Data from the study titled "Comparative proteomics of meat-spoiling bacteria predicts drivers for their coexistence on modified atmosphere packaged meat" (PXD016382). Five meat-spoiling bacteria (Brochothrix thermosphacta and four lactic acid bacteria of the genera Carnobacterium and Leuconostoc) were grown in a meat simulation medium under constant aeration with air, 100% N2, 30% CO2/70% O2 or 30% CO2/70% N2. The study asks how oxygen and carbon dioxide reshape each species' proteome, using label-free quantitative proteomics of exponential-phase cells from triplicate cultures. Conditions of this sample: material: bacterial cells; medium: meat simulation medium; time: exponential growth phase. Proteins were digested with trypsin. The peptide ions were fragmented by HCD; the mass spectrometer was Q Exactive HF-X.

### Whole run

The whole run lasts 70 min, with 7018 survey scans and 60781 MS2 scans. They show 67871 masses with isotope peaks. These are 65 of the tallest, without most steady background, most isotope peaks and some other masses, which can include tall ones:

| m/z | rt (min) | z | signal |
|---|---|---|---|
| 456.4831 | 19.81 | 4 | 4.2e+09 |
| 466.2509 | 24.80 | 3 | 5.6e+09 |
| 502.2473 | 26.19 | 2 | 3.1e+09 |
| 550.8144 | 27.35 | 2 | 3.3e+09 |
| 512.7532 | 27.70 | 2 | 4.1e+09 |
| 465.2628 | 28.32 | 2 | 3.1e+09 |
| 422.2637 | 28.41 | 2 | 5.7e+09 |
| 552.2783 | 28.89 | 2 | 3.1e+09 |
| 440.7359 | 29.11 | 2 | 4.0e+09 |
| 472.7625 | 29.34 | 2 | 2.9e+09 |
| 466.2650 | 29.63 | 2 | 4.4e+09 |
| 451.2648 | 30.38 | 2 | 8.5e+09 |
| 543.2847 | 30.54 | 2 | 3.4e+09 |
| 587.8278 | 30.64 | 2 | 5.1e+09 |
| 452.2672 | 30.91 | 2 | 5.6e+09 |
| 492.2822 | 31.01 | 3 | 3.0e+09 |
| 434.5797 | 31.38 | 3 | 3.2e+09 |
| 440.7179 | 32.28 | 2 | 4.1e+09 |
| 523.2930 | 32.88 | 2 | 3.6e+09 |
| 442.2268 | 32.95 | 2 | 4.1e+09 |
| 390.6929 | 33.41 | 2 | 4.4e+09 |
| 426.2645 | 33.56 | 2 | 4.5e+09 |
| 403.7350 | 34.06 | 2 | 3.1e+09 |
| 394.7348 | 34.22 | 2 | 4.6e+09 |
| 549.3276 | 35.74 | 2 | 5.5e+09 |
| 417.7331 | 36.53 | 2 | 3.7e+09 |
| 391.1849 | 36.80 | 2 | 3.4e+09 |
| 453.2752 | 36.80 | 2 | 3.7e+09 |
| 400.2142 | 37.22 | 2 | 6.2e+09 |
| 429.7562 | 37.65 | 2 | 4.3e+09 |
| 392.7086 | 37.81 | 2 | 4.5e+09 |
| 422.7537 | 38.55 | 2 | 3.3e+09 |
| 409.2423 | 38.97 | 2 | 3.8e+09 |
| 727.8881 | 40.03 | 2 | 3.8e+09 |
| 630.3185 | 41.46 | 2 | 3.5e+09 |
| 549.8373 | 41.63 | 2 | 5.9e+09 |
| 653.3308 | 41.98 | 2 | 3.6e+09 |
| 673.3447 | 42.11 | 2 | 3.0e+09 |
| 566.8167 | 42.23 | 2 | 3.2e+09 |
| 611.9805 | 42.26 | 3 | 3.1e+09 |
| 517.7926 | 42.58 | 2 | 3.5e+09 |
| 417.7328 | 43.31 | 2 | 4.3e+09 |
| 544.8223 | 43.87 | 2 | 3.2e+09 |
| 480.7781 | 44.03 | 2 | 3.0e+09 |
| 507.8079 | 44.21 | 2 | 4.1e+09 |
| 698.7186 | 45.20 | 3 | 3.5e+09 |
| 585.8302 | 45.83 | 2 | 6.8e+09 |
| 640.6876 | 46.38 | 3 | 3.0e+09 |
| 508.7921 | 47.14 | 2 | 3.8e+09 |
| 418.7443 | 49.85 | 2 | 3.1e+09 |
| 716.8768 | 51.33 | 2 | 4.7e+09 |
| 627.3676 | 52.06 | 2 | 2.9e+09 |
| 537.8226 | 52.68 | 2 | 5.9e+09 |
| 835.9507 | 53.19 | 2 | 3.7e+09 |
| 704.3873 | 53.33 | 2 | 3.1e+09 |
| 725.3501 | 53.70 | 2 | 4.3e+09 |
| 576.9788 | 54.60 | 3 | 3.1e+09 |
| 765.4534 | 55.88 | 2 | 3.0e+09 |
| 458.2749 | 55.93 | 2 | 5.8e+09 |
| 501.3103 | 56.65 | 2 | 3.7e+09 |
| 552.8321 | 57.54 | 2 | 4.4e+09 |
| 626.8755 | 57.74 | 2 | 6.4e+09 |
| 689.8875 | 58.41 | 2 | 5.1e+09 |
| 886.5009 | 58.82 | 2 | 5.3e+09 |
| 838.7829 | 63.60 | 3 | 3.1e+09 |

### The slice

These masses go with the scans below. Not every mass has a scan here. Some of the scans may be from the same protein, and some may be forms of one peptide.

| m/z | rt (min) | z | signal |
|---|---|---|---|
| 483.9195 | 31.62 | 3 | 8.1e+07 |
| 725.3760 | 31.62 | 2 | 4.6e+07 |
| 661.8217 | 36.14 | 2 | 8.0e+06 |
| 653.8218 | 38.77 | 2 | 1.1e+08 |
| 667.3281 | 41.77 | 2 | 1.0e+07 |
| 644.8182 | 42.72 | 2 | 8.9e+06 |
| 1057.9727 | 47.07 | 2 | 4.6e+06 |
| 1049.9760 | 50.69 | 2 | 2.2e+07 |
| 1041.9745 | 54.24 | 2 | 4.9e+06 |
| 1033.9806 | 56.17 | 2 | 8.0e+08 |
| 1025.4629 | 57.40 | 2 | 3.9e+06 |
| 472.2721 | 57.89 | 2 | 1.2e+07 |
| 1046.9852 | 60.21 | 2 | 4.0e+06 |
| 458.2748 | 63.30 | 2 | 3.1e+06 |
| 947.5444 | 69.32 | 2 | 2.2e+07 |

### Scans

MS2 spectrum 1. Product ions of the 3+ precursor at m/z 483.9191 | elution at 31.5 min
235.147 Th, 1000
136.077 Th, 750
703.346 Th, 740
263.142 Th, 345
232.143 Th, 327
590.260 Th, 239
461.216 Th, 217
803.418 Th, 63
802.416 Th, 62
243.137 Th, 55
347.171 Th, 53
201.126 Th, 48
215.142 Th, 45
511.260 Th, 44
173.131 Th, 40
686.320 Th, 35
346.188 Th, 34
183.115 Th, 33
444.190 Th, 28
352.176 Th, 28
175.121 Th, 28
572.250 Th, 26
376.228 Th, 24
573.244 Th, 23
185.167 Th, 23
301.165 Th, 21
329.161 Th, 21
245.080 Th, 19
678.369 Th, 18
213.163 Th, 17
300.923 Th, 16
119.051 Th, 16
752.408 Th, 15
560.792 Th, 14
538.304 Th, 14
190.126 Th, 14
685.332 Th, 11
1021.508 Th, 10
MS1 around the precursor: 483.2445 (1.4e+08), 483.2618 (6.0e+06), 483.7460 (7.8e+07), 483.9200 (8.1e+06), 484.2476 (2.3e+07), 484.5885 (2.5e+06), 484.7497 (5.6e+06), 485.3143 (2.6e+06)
Peptide: EVTVDEVNAAM[+15.9949]KK
Certainty: 0.90
Protein: Glyceraldehyde-3-phosphate dehydrogenase (gap, A0AB35FY40)
Fragment annotation:
678.369 y6
1021.508 y9
511.260 y9++
560.792 y10++
201.126 a2

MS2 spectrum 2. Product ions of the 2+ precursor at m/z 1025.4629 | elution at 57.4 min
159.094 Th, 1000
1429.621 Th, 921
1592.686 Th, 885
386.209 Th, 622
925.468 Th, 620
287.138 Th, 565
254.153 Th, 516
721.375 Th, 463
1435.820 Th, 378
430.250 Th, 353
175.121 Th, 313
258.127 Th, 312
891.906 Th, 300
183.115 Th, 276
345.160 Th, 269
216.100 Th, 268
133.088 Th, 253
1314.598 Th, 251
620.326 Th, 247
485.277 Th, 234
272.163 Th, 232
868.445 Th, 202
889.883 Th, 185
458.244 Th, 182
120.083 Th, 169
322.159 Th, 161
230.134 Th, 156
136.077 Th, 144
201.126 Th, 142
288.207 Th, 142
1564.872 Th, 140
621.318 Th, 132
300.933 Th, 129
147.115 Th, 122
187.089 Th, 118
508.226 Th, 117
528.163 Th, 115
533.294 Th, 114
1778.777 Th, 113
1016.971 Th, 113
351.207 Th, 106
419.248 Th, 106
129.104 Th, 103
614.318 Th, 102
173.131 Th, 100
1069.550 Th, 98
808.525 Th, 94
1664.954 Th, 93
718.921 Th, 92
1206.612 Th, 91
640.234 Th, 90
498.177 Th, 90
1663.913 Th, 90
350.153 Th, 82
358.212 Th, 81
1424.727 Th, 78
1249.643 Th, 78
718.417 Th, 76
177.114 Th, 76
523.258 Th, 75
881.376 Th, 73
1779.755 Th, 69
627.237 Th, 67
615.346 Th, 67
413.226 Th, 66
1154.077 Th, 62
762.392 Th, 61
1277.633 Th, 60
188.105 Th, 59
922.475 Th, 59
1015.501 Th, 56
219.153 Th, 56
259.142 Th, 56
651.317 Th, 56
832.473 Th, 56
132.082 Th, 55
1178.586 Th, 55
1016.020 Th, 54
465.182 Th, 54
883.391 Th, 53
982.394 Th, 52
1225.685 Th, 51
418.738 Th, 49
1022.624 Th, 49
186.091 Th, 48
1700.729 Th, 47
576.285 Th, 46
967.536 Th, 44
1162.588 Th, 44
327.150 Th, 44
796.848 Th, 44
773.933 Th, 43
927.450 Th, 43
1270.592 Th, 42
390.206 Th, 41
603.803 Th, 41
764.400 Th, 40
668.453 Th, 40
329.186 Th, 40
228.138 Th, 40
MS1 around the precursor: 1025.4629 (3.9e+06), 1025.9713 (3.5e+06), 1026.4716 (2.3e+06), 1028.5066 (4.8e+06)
Peptide: ISAWYDN[-17.0265]EYGFTSNMIR
Certainty: 0.70
Lower-ranked matches: other (0.30)
Protein: Glyceraldehyde-3-phosphate dehydrogenase (gap, A0AB35FY40), if the peptide is right
Fragment annotation:
175.121 y1
288.207 y2
419.248 y3
533.294 y4
620.326 y5
721.375 y6
868.445 y7
925.468 y8
1314.598 y11
1429.621 y12
1592.686 y13
796.848 y13++
1778.777 y14
889.883 y14++
201.126 b2
272.163 b3
458.244 b4
881.376 y14-NH3++
183.115 b2-H2O
254.153 b3-H2O
173.131 a2
430.250 a4
230.134 int. AW-CO
258.127 int. AW
322.159 int. WY-CO
327.150 int. SAW-H2O
345.160 int. SAW
350.153 int. WY
465.182 int. WYD
508.226 int. SAWY
120.083 imm. F
136.077 imm. Y
159.094 imm. W

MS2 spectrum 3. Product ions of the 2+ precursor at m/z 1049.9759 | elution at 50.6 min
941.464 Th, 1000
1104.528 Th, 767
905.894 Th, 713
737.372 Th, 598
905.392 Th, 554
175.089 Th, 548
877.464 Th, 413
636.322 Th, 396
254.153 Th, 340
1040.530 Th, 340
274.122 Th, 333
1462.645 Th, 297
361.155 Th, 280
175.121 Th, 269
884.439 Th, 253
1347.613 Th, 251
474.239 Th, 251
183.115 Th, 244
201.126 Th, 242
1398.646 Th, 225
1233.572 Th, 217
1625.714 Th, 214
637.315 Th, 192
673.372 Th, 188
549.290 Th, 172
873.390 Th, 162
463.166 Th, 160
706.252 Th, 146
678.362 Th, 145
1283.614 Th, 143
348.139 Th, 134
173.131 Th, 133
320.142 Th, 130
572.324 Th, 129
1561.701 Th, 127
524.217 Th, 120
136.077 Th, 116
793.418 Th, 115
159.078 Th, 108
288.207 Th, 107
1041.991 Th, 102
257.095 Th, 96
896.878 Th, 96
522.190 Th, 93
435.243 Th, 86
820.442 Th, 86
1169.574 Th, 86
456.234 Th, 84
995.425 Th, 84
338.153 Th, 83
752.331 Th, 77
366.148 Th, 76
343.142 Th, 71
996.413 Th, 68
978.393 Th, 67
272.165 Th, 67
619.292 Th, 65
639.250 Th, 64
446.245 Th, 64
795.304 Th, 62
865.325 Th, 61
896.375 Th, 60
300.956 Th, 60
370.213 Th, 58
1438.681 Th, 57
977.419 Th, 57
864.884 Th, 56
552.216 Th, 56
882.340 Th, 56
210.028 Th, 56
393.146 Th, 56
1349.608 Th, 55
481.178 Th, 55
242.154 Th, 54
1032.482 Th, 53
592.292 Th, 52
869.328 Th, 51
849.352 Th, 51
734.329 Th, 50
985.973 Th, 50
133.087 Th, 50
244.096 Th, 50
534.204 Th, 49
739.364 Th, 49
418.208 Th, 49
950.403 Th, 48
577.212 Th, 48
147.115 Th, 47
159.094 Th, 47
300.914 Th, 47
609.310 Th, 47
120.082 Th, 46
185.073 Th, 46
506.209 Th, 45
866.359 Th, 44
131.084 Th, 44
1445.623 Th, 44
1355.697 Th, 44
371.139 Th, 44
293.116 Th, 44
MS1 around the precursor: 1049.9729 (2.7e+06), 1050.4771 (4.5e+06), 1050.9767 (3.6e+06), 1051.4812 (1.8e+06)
Peptide: ISAW[+15.9949]YDNEYGFTSNM[+15.9949]IR
Certainty: 0.90
Protein: Glyceraldehyde-3-phosphate dehydrogenase (gap, A0AB35FY40)
Fragment annotation:
175.121 y1
288.207 y2
435.243 y3
549.290 y4
636.322 y5
737.372 y6
884.439 y7
941.464 y8
1104.528 y9
1233.572 y10
1347.613 y11
1462.645 y12
1625.714 y13
201.126 b2
272.165 b3
474.239 b4
752.331 b6
995.425 b8
572.324 y5-CH4SO
673.372 y6-CH4SO
820.442 y7-CH4SO
877.464 y8-CH4SO
1040.530 y9-CH4SO
1169.574 y10-CH4SO
1283.614 y11-CH4SO
1398.646 y12-CH4SO
1561.701 y13-CH4SO
905.392 y14-H2O++
905.894 y14-NH3++
183.115 b2-H2O
254.153 b3-H2O
456.234 b4-H2O
619.292 b5-H2O
734.329 b6-H2O
849.352 b7-NH3
977.419 b8-H2O
978.393 b8-NH3
1445.623 b12-H2O
173.131 a2
446.245 a4
131.084 int. SA-CO
159.078 int. SA
244.096 int. NE
274.122 int. AW[+15.9949]
293.116 int. EY
338.153 int. W[+15.9949]Y-CO
343.142 int. SAW[+15.9949]-H2O
361.155 int. SAW[+15.9949]
366.148 int. W[+15.9949]Y
393.146 int. YDN
481.178 int. W[+15.9949]YD
522.190 int. YDNE
524.217 int. SAW[+15.9949]Y
552.216 int. AW[+15.9949]YD
120.082 imm. F
136.077 imm. Y
159.094 imm. W

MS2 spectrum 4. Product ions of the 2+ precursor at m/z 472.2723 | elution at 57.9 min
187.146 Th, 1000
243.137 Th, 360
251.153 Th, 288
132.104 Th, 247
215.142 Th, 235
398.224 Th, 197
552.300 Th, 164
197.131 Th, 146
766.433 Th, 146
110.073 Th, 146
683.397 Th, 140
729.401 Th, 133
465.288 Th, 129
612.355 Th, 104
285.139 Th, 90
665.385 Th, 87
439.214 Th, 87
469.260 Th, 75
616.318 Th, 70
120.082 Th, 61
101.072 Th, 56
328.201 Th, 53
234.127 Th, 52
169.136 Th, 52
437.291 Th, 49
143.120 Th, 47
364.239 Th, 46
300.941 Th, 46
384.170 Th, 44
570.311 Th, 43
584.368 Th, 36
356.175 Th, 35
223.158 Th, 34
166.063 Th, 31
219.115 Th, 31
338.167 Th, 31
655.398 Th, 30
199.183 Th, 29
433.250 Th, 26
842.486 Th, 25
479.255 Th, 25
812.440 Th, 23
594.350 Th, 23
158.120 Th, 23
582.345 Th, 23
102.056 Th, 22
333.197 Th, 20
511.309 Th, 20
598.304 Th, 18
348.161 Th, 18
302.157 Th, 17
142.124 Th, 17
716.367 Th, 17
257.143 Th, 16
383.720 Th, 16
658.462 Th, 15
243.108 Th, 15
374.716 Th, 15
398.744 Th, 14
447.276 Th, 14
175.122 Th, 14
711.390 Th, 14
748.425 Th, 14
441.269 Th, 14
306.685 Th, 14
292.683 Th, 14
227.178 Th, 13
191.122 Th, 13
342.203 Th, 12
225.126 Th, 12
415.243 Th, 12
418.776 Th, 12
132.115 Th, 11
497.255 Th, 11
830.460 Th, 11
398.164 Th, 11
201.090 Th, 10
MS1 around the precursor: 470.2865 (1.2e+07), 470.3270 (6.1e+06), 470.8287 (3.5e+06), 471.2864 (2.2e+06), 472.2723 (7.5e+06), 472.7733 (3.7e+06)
Peptide: TLLHFAT[+27.9949]L
Certainty: 0.90
Protein: Glyceraldehyde-3-phosphate dehydrogenase (gap, A0AB35FY40)
Fragment annotation:
132.104 y1
479.255 y4
616.318 y5
729.401 y6
842.486 y7
215.142 b2
465.288 b4
612.355 b5
306.685 b5++
683.397 b6
342.203 b6++
812.440 b7
243.137 y2-H2O
598.304 y5-H2O
711.390 y6-H2O
197.131 b2-H2O
447.276 b4-H2O
594.350 b5-H2O
665.385 b6-H2O
333.197 b6-H2O++
187.146 a2
437.291 a4
655.398 a6
191.122 int. FA-CO
199.183 int. LL-CO
201.090 int. AT[+27.9949]
219.115 int. FA
223.158 int. LH-CO
227.178 int. LL
251.153 int. LH
257.143 int. HF-CO
285.139 int. HF
348.161 int. FAT[+27.9949]
356.175 int. HFA
364.239 int. LLH
398.224 int. LHF
469.260 int. LHFA
511.309 int. LLHF
110.073 imm. H
120.082 imm. F

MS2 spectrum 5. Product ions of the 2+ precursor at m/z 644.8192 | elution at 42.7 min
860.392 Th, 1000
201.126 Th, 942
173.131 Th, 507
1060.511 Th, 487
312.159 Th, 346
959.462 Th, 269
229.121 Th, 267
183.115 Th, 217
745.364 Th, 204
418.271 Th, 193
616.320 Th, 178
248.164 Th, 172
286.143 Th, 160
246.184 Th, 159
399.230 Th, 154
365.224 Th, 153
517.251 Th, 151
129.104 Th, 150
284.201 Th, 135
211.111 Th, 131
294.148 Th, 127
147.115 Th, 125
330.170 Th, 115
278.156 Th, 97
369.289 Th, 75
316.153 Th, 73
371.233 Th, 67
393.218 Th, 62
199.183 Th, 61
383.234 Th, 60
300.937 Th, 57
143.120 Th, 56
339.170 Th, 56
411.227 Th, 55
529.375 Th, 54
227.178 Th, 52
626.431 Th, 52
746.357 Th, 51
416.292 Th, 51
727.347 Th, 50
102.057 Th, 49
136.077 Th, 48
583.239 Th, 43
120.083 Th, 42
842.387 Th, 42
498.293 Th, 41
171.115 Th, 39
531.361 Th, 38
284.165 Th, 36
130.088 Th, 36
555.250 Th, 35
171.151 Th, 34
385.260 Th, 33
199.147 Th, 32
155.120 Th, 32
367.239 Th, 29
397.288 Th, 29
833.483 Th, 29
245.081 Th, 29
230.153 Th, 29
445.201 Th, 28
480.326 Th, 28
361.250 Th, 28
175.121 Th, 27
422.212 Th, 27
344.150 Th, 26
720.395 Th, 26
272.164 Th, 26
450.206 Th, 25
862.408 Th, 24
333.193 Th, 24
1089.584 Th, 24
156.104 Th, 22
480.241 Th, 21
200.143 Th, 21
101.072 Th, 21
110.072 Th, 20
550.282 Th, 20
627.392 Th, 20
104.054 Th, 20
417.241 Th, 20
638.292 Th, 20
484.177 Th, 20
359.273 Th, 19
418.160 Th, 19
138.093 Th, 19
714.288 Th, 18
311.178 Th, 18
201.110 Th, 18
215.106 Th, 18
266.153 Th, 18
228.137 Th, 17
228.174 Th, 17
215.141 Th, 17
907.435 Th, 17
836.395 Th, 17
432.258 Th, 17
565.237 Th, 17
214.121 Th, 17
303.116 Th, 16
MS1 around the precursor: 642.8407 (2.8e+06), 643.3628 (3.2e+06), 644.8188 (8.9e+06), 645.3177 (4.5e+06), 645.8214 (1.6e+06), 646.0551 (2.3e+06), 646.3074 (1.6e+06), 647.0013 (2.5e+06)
Peptide: EVTVDEVN[-17.0265]AAMK
Certainty: 0.70
Lower-ranked matches: other (0.30)
Protein: Glyceraldehyde-3-phosphate dehydrogenase (gap, A0AB35FY40), if the peptide is right
Fragment annotation:
147.115 y1
278.156 y2
517.251 y5
616.320 y6
745.364 y7
860.392 y8
959.462 y9
1060.511 y10
229.121 b2
330.170 b3
129.104 y1-H2O
130.088 y1-NH3
727.347 y7-H2O
842.387 y8-H2O
211.111 b2-H2O
312.159 b3-H2O
411.227 b4-H2O
102.057 a1
201.126 a2
215.106 int. VD
245.081 int. DE
316.153 int. TVD
339.170 int. VN[-17.0265]AA
344.150 int. VDE
445.201 int. TVDE
104.054 imm. M

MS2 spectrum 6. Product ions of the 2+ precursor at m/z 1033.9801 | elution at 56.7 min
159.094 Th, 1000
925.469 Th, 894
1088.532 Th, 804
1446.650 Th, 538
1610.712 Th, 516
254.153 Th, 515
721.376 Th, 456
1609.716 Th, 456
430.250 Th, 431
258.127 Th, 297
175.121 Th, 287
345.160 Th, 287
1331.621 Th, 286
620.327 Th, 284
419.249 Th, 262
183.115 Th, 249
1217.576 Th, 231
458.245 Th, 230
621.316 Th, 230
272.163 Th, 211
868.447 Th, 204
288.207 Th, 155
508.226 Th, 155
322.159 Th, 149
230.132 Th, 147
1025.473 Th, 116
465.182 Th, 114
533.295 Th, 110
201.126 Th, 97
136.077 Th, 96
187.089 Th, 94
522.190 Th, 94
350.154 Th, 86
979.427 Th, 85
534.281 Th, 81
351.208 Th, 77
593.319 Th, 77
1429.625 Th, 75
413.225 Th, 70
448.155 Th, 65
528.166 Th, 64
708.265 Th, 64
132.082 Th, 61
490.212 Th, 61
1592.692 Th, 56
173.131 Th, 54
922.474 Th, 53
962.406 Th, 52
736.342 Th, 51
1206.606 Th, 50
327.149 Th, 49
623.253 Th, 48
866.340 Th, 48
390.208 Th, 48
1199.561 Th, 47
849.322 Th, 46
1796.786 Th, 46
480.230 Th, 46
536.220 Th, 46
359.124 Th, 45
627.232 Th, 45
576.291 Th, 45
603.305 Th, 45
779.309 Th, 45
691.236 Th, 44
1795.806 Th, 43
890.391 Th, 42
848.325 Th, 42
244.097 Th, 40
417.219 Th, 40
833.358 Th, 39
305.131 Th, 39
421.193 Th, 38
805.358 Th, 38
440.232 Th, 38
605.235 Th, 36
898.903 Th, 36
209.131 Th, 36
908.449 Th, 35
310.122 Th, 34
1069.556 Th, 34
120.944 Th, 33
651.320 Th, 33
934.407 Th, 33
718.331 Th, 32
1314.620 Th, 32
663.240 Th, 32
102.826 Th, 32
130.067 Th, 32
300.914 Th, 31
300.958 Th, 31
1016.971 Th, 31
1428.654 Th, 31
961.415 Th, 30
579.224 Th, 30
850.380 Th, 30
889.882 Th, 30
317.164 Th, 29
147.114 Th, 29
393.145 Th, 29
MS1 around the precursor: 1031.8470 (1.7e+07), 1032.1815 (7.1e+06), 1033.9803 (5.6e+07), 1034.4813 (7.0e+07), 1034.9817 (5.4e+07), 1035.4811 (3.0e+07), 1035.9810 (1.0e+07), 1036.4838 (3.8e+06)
Against scan 3, the neutral mass is about 31.99 Da lighter. Recurring here: scan 3's b2, b3, y1 and y2.
Peptide: ISAWYDNEYGFTSNMIR
Certainty: 0.99
Protein: Glyceraldehyde-3-phosphate dehydrogenase (gap, A0AB35FY40)
Fragment annotation:
175.121 y1
288.207 y2
419.249 y3
533.295 y4
620.327 y5
721.376 y6
868.447 y7
925.469 y8
1088.532 y9
1217.576 y10
1331.621 y11
1446.650 y12
1609.716 y13
805.358 y13++
1795.806 y14
201.126 b2
272.163 b3
458.245 b4
621.316 b5
736.342 b6
850.380 b7
979.427 b8
908.449 y8-NH3
1199.561 y10-H2O
1592.692 y13-NH3
889.882 y14-NH3++
183.115 b2-H2O
254.153 b3-H2O
440.232 b4-H2O
603.305 b5-H2O
718.331 b6-H2O
833.358 b7-NH3
961.415 b8-H2O
962.406 b8-NH3
1429.625 b12-H2O
173.131 a2
430.250 a4
593.319 a5
1025.473 precursor-NH3++
230.132 int. AW-CO
244.097 int. NE
258.127 int. AW
322.159 int. WY-CO
327.149 int. SAW-H2O
345.160 int. SAW
350.154 int. WY
359.124 int. DNE
393.145 int. YDN
421.193 int. AWY
465.182 int. WYD
508.226 int. SAWY
522.190 int. YDNE
536.220 int. AWYD
579.224 int. WYDN
136.077 imm. Y
159.094 imm. W
890.391 y14-NH3++ M+1
1610.712 y13 M+1

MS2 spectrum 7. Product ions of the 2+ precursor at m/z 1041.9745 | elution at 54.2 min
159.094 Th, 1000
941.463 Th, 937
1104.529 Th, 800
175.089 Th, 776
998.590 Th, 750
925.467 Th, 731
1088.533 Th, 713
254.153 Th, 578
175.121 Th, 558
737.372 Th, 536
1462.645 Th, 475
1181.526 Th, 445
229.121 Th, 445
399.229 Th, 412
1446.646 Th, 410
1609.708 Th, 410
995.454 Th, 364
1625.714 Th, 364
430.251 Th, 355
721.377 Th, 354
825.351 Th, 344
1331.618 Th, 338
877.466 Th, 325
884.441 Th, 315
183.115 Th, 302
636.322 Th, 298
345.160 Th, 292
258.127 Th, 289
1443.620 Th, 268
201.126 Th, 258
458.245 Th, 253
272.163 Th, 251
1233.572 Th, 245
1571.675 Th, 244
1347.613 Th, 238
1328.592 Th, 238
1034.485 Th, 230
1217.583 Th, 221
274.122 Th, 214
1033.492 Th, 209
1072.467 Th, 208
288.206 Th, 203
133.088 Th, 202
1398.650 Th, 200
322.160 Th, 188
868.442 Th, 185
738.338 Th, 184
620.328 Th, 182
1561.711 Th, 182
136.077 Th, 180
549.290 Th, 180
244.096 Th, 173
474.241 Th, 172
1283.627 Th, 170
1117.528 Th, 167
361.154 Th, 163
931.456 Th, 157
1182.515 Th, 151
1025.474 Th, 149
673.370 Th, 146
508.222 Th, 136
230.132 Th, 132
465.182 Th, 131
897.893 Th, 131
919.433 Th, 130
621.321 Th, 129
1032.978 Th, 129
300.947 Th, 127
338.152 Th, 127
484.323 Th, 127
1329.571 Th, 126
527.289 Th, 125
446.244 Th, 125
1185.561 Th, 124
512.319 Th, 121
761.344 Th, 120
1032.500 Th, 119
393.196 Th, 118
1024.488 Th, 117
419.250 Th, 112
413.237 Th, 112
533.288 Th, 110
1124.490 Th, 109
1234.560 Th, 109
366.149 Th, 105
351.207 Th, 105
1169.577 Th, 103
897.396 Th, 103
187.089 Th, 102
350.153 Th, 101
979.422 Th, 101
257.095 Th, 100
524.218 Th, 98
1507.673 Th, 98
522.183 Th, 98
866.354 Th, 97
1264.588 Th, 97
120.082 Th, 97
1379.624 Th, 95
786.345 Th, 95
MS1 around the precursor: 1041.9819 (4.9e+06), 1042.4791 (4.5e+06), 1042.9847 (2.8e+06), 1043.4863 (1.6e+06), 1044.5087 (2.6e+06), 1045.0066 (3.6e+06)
Against scan 3, the neutral mass is about 16.00 Da lighter. Recurring here: that scan's y6, y7, y8, y9, y10, y11, y12 and y13. Shifted by that mass: scan 3's b4 to 458.245, b8 to 979.422.
Peptide: ISAWYDNEYGFTSNM[+15.9949]IR
Certainty: 0.99
Protein: Glyceraldehyde-3-phosphate dehydrogenase (gap, A0AB35FY40)
Fragment annotation:
175.121 y1
288.206 y2
549.290 y4
636.322 y5
737.372 y6
884.441 y7
941.463 y8
1104.529 y9
1233.572 y10
1347.613 y11
1462.645 y12
1625.714 y13
201.126 b2
272.163 b3
458.245 b4
979.422 b8
673.370 y6-CH4SO
877.466 y8-CH4SO
1169.577 y10-CH4SO
1398.650 y12-CH4SO
1561.711 y13-CH4SO
897.396 y14-H2O++
897.893 y14-NH3++
183.115 b2-H2O
254.153 b3-H2O
1124.490 b9-H2O
1329.571 b11-NH3
430.251 a4
1032.978 precursor-H2O++
345.160 int. SAW
465.182 int. WYD
508.222 int. SAWY
120.082 imm. F
136.077 imm. Y
159.094 imm. W

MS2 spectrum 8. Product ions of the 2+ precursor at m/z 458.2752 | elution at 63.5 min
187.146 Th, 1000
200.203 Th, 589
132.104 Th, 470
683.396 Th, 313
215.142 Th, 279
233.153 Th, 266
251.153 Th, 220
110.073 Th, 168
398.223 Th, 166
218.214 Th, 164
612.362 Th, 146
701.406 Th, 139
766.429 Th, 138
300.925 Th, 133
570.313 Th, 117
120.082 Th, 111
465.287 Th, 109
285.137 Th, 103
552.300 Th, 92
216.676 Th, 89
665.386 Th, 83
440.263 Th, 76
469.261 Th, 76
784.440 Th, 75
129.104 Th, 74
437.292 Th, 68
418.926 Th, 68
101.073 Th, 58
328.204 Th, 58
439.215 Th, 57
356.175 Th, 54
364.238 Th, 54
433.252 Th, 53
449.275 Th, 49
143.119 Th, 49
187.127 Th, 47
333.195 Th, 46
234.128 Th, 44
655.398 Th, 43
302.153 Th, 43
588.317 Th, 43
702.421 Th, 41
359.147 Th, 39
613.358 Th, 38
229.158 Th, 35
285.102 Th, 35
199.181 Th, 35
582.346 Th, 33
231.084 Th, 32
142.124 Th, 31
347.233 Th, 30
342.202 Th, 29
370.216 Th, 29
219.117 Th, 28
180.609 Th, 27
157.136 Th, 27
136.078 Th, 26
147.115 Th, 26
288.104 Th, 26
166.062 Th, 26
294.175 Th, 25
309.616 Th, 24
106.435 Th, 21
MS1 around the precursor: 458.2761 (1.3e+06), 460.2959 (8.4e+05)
Compared with scan 4, this peptide measures about 27.99 Da lighter. Recurring here: scan 4's b2, b4, b5, b6, b6++ and y1. Moved by the same mass: scan 4's b7 to 784.440, y5 to 588.317, y6 to 701.406.
Peptide: TLLHFATL
Certainty: 0.99
Protein: Glyceraldehyde-3-phosphate dehydrogenase (gap, A0AB35FY40)
Fragment annotation:
132.104 y1
233.153 y2
588.317 y5
701.406 y6
215.142 b2
465.287 b4
612.362 b5
683.396 b6
342.202 b6++
784.440 b7
433.252 y4-H2O
570.313 y5-H2O
665.386 b6-H2O
333.195 b6-H2O++
766.429 b7-H2O
187.146 a2
437.292 a4
655.398 a6
219.117 int. FA
251.153 int. LH
285.137 int. HF
356.175 int. HFA
364.238 int. LLH
398.223 int. LHF
469.261 int. LHFA
110.073 imm. H
120.082 imm. F

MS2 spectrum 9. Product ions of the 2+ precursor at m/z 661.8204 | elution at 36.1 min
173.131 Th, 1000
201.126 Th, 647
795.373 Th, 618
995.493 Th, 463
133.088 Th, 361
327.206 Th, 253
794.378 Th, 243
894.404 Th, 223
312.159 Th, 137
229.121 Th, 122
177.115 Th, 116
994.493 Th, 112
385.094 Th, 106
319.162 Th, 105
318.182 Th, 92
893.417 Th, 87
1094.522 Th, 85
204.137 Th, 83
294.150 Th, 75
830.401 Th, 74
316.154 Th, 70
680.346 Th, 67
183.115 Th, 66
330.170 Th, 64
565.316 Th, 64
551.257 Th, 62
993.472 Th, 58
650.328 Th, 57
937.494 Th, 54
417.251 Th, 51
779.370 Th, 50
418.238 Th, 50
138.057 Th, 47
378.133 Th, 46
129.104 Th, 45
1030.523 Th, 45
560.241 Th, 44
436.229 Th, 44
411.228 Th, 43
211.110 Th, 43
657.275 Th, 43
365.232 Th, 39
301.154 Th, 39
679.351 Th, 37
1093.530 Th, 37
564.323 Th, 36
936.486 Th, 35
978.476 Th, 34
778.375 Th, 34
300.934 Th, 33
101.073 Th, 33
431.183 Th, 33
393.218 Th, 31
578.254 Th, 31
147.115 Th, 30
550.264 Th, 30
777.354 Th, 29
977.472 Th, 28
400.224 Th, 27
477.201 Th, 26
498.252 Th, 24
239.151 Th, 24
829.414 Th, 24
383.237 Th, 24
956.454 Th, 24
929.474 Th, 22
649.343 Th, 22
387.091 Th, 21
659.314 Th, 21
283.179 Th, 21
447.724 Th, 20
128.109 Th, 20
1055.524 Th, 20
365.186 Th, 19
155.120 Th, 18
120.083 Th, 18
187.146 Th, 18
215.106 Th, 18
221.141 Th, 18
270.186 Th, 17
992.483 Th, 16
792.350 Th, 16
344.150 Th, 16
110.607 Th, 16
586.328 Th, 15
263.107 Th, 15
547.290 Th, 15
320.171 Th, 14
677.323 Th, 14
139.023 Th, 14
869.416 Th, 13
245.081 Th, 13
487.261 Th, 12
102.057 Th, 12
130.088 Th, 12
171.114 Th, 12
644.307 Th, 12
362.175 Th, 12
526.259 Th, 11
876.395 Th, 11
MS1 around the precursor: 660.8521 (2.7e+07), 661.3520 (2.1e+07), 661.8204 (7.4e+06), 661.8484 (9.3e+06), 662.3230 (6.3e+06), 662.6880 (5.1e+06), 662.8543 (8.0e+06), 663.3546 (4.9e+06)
Peptide: EVTVDEVN[+0.9840]AAM[+15.9949]K
Certainty: 0.99
Protein: Glyceraldehyde-3-phosphate dehydrogenase (gap, A0AB35FY40)
Fragment annotation:
147.115 y1
294.150 y2
365.186 y3
436.229 y4
551.257 y5
650.328 y6
779.370 y7
894.404 y8
993.472 y9
1094.522 y10
229.121 b2
330.170 b3
129.104 y1-H2O
130.088 y1-NH3
487.261 y5-CH4SO
586.328 y6-CH4SO
830.401 y8-CH4SO
876.395 y8-H2O
929.474 y9-CH4SO
1030.523 y10-CH4SO
211.110 b2-H2O
312.159 b3-H2O
411.228 b4-H2O
526.259 b5-H2O
102.057 a1
201.126 a2
316.154 int. TVD
344.150 int. VDE

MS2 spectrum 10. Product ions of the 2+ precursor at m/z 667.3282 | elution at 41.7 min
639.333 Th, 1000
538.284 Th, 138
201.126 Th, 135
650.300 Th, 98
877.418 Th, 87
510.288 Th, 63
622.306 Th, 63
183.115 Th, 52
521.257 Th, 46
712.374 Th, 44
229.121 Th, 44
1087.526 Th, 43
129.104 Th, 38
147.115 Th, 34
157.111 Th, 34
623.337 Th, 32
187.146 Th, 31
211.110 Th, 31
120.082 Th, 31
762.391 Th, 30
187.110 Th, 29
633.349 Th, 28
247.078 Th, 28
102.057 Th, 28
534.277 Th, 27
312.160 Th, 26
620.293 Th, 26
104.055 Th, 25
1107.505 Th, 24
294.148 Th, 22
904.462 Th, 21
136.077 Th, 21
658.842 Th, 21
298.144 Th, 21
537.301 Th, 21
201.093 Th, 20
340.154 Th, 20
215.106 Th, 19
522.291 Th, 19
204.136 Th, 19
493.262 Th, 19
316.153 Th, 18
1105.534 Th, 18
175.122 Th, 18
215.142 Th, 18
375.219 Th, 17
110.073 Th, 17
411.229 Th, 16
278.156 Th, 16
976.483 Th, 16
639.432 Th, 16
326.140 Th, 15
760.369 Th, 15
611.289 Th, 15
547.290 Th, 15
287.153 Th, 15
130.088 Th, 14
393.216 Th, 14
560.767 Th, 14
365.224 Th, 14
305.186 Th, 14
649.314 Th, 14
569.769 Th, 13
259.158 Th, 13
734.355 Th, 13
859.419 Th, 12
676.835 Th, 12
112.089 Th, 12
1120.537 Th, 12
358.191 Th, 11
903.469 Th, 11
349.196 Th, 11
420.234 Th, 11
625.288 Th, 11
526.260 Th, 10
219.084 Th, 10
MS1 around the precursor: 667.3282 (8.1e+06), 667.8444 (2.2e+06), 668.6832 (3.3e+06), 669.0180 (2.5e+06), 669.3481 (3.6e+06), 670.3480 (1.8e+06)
Against scan 9, this peptide measures about 11.02 Da heavier. Recurring here: that scan's b2 and y1. Shifted by that mass: that scan's y10 to 1105.534.
Peptide: EVT[+27.9949]VDEVNAAMK
Certainty: 0.90
Protein: Glyceraldehyde-3-phosphate dehydrogenase (gap, A0AB35FY40)
Fragment annotation:
147.115 y1
278.156 y2
349.196 y3
420.234 y4
534.277 y5
633.349 y6
762.391 y7
877.418 y8
976.483 y9
1105.534 y10
229.121 b2
129.104 y1-H2O
130.088 y1-NH3
1087.526 y10-H2O
211.110 b2-H2O
340.154 b3-H2O
102.057 a1
201.126 a2
104.055 imm. M

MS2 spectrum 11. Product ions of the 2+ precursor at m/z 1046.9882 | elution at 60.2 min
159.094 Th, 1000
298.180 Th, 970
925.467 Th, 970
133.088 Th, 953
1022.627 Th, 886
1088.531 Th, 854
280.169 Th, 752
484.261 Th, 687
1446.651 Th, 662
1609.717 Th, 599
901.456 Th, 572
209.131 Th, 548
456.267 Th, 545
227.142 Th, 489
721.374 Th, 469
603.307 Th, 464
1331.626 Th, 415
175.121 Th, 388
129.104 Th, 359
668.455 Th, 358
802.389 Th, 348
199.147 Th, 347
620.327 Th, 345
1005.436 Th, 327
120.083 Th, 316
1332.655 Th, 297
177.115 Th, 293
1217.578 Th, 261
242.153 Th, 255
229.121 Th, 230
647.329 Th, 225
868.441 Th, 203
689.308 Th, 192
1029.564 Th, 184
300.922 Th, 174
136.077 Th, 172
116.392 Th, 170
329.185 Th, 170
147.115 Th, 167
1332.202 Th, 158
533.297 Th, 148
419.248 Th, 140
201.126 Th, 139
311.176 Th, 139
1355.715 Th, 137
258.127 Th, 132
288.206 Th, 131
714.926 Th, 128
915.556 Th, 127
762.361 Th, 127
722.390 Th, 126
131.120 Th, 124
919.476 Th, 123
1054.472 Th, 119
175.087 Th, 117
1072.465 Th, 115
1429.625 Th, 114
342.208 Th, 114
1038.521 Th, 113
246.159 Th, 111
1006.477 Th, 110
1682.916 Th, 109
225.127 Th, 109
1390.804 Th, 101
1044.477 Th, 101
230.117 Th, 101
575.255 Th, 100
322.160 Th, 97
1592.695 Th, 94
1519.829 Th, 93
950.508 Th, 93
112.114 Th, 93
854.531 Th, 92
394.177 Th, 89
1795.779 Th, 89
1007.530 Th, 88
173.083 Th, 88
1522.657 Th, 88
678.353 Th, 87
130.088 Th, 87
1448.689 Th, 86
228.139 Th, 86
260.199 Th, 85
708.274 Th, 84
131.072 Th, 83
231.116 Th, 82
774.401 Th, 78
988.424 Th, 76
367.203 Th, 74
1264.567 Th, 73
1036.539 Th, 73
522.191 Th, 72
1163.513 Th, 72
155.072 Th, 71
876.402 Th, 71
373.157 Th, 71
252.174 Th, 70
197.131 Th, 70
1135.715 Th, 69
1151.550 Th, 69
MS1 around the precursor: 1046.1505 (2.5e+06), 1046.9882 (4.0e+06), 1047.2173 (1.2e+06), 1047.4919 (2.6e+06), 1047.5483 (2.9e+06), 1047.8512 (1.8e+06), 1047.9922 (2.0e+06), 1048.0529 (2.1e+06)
Compared with scan 6, this peptide measures about 26.02 Da heavier. Recurring here: that scan's y6, y7, y8, y9, y10, y11, y12 and y13. Shifted by that mass: that scan's b2 to 227.142, b3 to 298.180, b4 to 484.261, b5 to 647.329, b6 to 762.361.
Peptide: [+26.0157]-ISAWYDNEYGFTSNMIR
Certainty: 0.90
Protein: Glyceraldehyde-3-phosphate dehydrogenase (gap, A0AB35FY40)
Fragment annotation:
175.121 y1
288.206 y2
419.248 y3
533.297 y4
620.327 y5
721.374 y6
868.441 y7
925.467 y8
1088.531 y9
1217.578 y10
1331.626 y11
1446.651 y12
1609.717 y13
227.142 b2
298.180 b3
484.261 b4
647.329 b5
762.361 b6
876.402 b7
1005.436 b8
1429.625 y12-NH3
1592.695 y13-NH3
209.131 b2-H2O
280.169 b3-H2O
988.424 b8-NH3
112.114 a1
199.147 a2
456.267 a4
258.127 int. AW
522.191 int. YDNE
120.083 imm. F
136.077 imm. Y
159.094 imm. W

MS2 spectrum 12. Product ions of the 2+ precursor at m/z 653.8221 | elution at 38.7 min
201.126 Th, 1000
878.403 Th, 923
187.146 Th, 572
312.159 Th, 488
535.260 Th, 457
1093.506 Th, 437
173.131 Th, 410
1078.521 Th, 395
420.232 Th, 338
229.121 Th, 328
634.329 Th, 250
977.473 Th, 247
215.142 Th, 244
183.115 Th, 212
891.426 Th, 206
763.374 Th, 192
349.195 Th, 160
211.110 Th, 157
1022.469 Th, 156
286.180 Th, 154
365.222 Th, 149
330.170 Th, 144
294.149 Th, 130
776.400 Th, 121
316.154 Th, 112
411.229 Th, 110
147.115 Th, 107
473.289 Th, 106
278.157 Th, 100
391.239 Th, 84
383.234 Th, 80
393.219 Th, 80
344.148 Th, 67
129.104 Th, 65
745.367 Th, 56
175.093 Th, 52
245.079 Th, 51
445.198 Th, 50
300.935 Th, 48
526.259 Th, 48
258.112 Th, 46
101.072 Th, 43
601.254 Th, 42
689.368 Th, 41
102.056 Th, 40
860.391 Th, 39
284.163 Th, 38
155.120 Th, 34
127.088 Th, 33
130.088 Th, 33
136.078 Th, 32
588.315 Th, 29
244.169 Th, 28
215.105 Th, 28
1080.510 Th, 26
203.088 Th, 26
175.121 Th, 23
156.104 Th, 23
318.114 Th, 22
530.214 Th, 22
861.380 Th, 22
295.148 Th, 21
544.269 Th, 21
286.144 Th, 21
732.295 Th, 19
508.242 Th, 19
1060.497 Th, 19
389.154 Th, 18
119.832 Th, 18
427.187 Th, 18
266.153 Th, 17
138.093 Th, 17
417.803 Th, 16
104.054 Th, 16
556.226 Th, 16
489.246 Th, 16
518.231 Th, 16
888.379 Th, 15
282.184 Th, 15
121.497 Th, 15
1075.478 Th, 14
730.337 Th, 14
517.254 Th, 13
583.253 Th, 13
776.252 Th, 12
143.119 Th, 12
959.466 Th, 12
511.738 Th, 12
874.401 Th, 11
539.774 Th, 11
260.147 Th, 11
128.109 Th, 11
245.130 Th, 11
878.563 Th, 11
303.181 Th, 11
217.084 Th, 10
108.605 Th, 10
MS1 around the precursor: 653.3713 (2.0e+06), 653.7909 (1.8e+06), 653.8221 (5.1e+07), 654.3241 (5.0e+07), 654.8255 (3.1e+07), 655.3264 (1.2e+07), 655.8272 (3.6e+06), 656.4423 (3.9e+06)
Relative to scan 9, this peptide measures about 16.00 Da lighter. Shared peaks include that scan's b2, b3 and y1. Moved by the same mass: scan 9's y2 to 278.157, y3 to 349.195, y4 to 420.232, y5 to 535.260, y6 to 634.329.
Peptide: EVTVDEVN[+0.9840]AAMK
Certainty: 0.99
Protein: Glyceraldehyde-3-phosphate dehydrogenase (gap, A0AB35FY40)
Fragment annotation:
147.115 y1
278.157 y2
349.195 y3
420.232 y4
535.260 y5
634.329 y6
763.374 y7
878.403 y8
977.473 y9
1078.521 y10
229.121 b2
330.170 b3
544.269 b5
129.104 y1-H2O
130.088 y1-NH3
260.147 y2-H2O
518.231 y5-NH3
745.367 y7-H2O
860.391 y8-H2O
861.380 y8-NH3
959.466 y9-H2O
211.110 b2-H2O
312.159 b3-H2O
411.229 b4-H2O
526.259 b5-H2O
102.056 a1
201.126 a2
175.093 int. AM-CO
203.088 int. AM
215.105 int. VD
217.084 int. DE-CO
245.079 int. DE
258.112 int. N[+0.9840]AA
286.144 int. VN[+0.9840]A
316.154 int. TVD
344.148 int. VDE
389.154 int. N[+0.9840]AAM
445.198 int. TVDE
104.054 imm. M

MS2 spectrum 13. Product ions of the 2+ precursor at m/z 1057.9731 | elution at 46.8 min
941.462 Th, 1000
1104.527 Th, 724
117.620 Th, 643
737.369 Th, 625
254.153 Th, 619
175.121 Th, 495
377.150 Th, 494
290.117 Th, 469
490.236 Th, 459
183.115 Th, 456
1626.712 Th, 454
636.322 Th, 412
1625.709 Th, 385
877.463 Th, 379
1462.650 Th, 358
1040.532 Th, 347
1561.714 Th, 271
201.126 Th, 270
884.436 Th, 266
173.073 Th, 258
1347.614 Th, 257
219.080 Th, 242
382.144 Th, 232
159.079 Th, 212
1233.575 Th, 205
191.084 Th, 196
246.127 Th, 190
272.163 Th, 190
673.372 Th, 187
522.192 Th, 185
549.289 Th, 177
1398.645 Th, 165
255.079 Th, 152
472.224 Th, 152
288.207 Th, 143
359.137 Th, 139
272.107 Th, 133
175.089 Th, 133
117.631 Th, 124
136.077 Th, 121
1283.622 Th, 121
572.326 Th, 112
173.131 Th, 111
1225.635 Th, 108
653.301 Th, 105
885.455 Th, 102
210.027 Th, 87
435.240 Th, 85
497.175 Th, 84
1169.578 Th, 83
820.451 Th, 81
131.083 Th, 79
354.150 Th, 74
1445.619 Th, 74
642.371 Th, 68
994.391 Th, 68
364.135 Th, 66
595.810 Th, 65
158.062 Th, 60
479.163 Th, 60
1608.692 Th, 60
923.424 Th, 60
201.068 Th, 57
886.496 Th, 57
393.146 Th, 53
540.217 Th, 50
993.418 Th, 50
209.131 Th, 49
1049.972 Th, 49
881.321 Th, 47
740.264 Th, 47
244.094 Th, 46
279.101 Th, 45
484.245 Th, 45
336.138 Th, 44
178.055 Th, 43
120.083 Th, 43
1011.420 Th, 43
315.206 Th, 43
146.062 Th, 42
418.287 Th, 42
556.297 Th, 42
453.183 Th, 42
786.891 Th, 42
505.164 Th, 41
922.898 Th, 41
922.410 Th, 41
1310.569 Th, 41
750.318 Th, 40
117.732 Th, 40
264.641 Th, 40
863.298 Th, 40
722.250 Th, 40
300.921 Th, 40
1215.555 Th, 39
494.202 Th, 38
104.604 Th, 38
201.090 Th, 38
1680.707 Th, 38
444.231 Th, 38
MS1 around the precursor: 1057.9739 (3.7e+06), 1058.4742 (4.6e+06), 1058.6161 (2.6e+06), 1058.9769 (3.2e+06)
Relative to scan 3, this peptide measures about 15.99 Da heavier. Recurring here: scan 3's y6, y7, y8, y9, y10, y11, y12 and y13. Moved by the same mass: that scan's b4 to 490.236, b8 to 1011.420.
Peptide: ISAW[+31.9898]YDNEYGFTSNM[+15.9949]IR
Certainty: 0.90
Protein: Glyceraldehyde-3-phosphate dehydrogenase (gap, A0AB35FY40)
Fragment annotation:
175.121 y1
288.207 y2
435.240 y3
549.289 y4
636.322 y5
737.369 y6
884.436 y7
941.462 y8
1104.527 y9
1233.575 y10
1347.614 y11
1462.650 y12
1625.709 y13
201.126 b2
272.163 b3
490.236 b4
653.301 b5
1011.420 b8
1680.707 b14
673.372 y6-CH4SO
877.463 y8-CH4SO
1040.532 y9-CH4SO
1169.578 y10-CH4SO
1215.555 y10-H2O
1283.622 y11-CH4SO
1398.645 y12-CH4SO
1445.619 y12-NH3
1561.714 y13-CH4SO
1608.692 y13-NH3
183.115 b2-H2O
254.153 b3-H2O
472.224 b4-H2O
750.318 b6-H2O
993.418 b8-H2O
994.391 b8-NH3
173.131 a2
131.083 int. SA-CO
159.079 int. SA
244.094 int. NE
279.101 int. YD
290.117 int. AW[+31.9898]
354.150 int. W[+31.9898]Y-CO
359.137 int. SAW[+31.9898]-H2O
377.150 int. SAW[+31.9898]
382.144 int. W[+31.9898]Y
393.146 int. YDN
453.183 int. AW[+31.9898]Y
497.175 int. W[+31.9898]YD
522.192 int. YDNE
540.217 int. SAW[+31.9898]Y
120.083 imm. F
136.077 imm. Y
1626.712 y13 M+1

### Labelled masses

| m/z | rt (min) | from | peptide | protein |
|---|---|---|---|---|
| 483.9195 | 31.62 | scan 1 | EVTVDEVNAAM[+15.9949]KK | gap |
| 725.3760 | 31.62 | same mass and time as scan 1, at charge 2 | EVTVDEVNAAM[+15.9949]KK | gap |
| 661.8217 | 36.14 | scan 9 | EVTVDEVN[+0.9840]AAM[+15.9949]K | gap |
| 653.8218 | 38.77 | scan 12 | EVTVDEVN[+0.9840]AAMK | gap |
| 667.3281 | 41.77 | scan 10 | EVT[+27.9949]VDEVNAAMK | gap |
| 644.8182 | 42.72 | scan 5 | EVTVDEVN[-17.0265]AAMK (uncertain) | gap, if the peptide is right |
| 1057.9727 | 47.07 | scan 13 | ISAW[+31.9898]YDNEYGFTSNM[+15.9949]IR | gap |
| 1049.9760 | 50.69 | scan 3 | ISAW[+15.9949]YDNEYGFTSNM[+15.9949]IR | gap |
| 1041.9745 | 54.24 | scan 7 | ISAWYDNEYGFTSNM[+15.9949]IR | gap |
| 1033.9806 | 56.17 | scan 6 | ISAWYDNEYGFTSNMIR | gap |
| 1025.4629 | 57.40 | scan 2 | ISAWYDN[-17.0265]EYGFTSNMIR (uncertain) | gap, if the peptide is right |
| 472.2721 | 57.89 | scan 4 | TLLHFAT[+27.9949]L | gap |
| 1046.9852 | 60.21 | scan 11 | [+26.0157]-ISAWYDNEYGFTSNMIR | gap |
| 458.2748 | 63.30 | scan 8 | TLLHFATL | gap |
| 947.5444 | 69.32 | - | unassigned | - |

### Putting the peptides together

- Scans 1, 3, 4, 6, 7, 8, 9, 10, 11, 12 and 13: 4 peptides of Glyceraldehyde-3-phosphate dehydrogenase (gap, A0AB35FY40). These scans cover residues 257-269 and 314-338 of its 338 residues. Scans 2 and 5 may belong here too.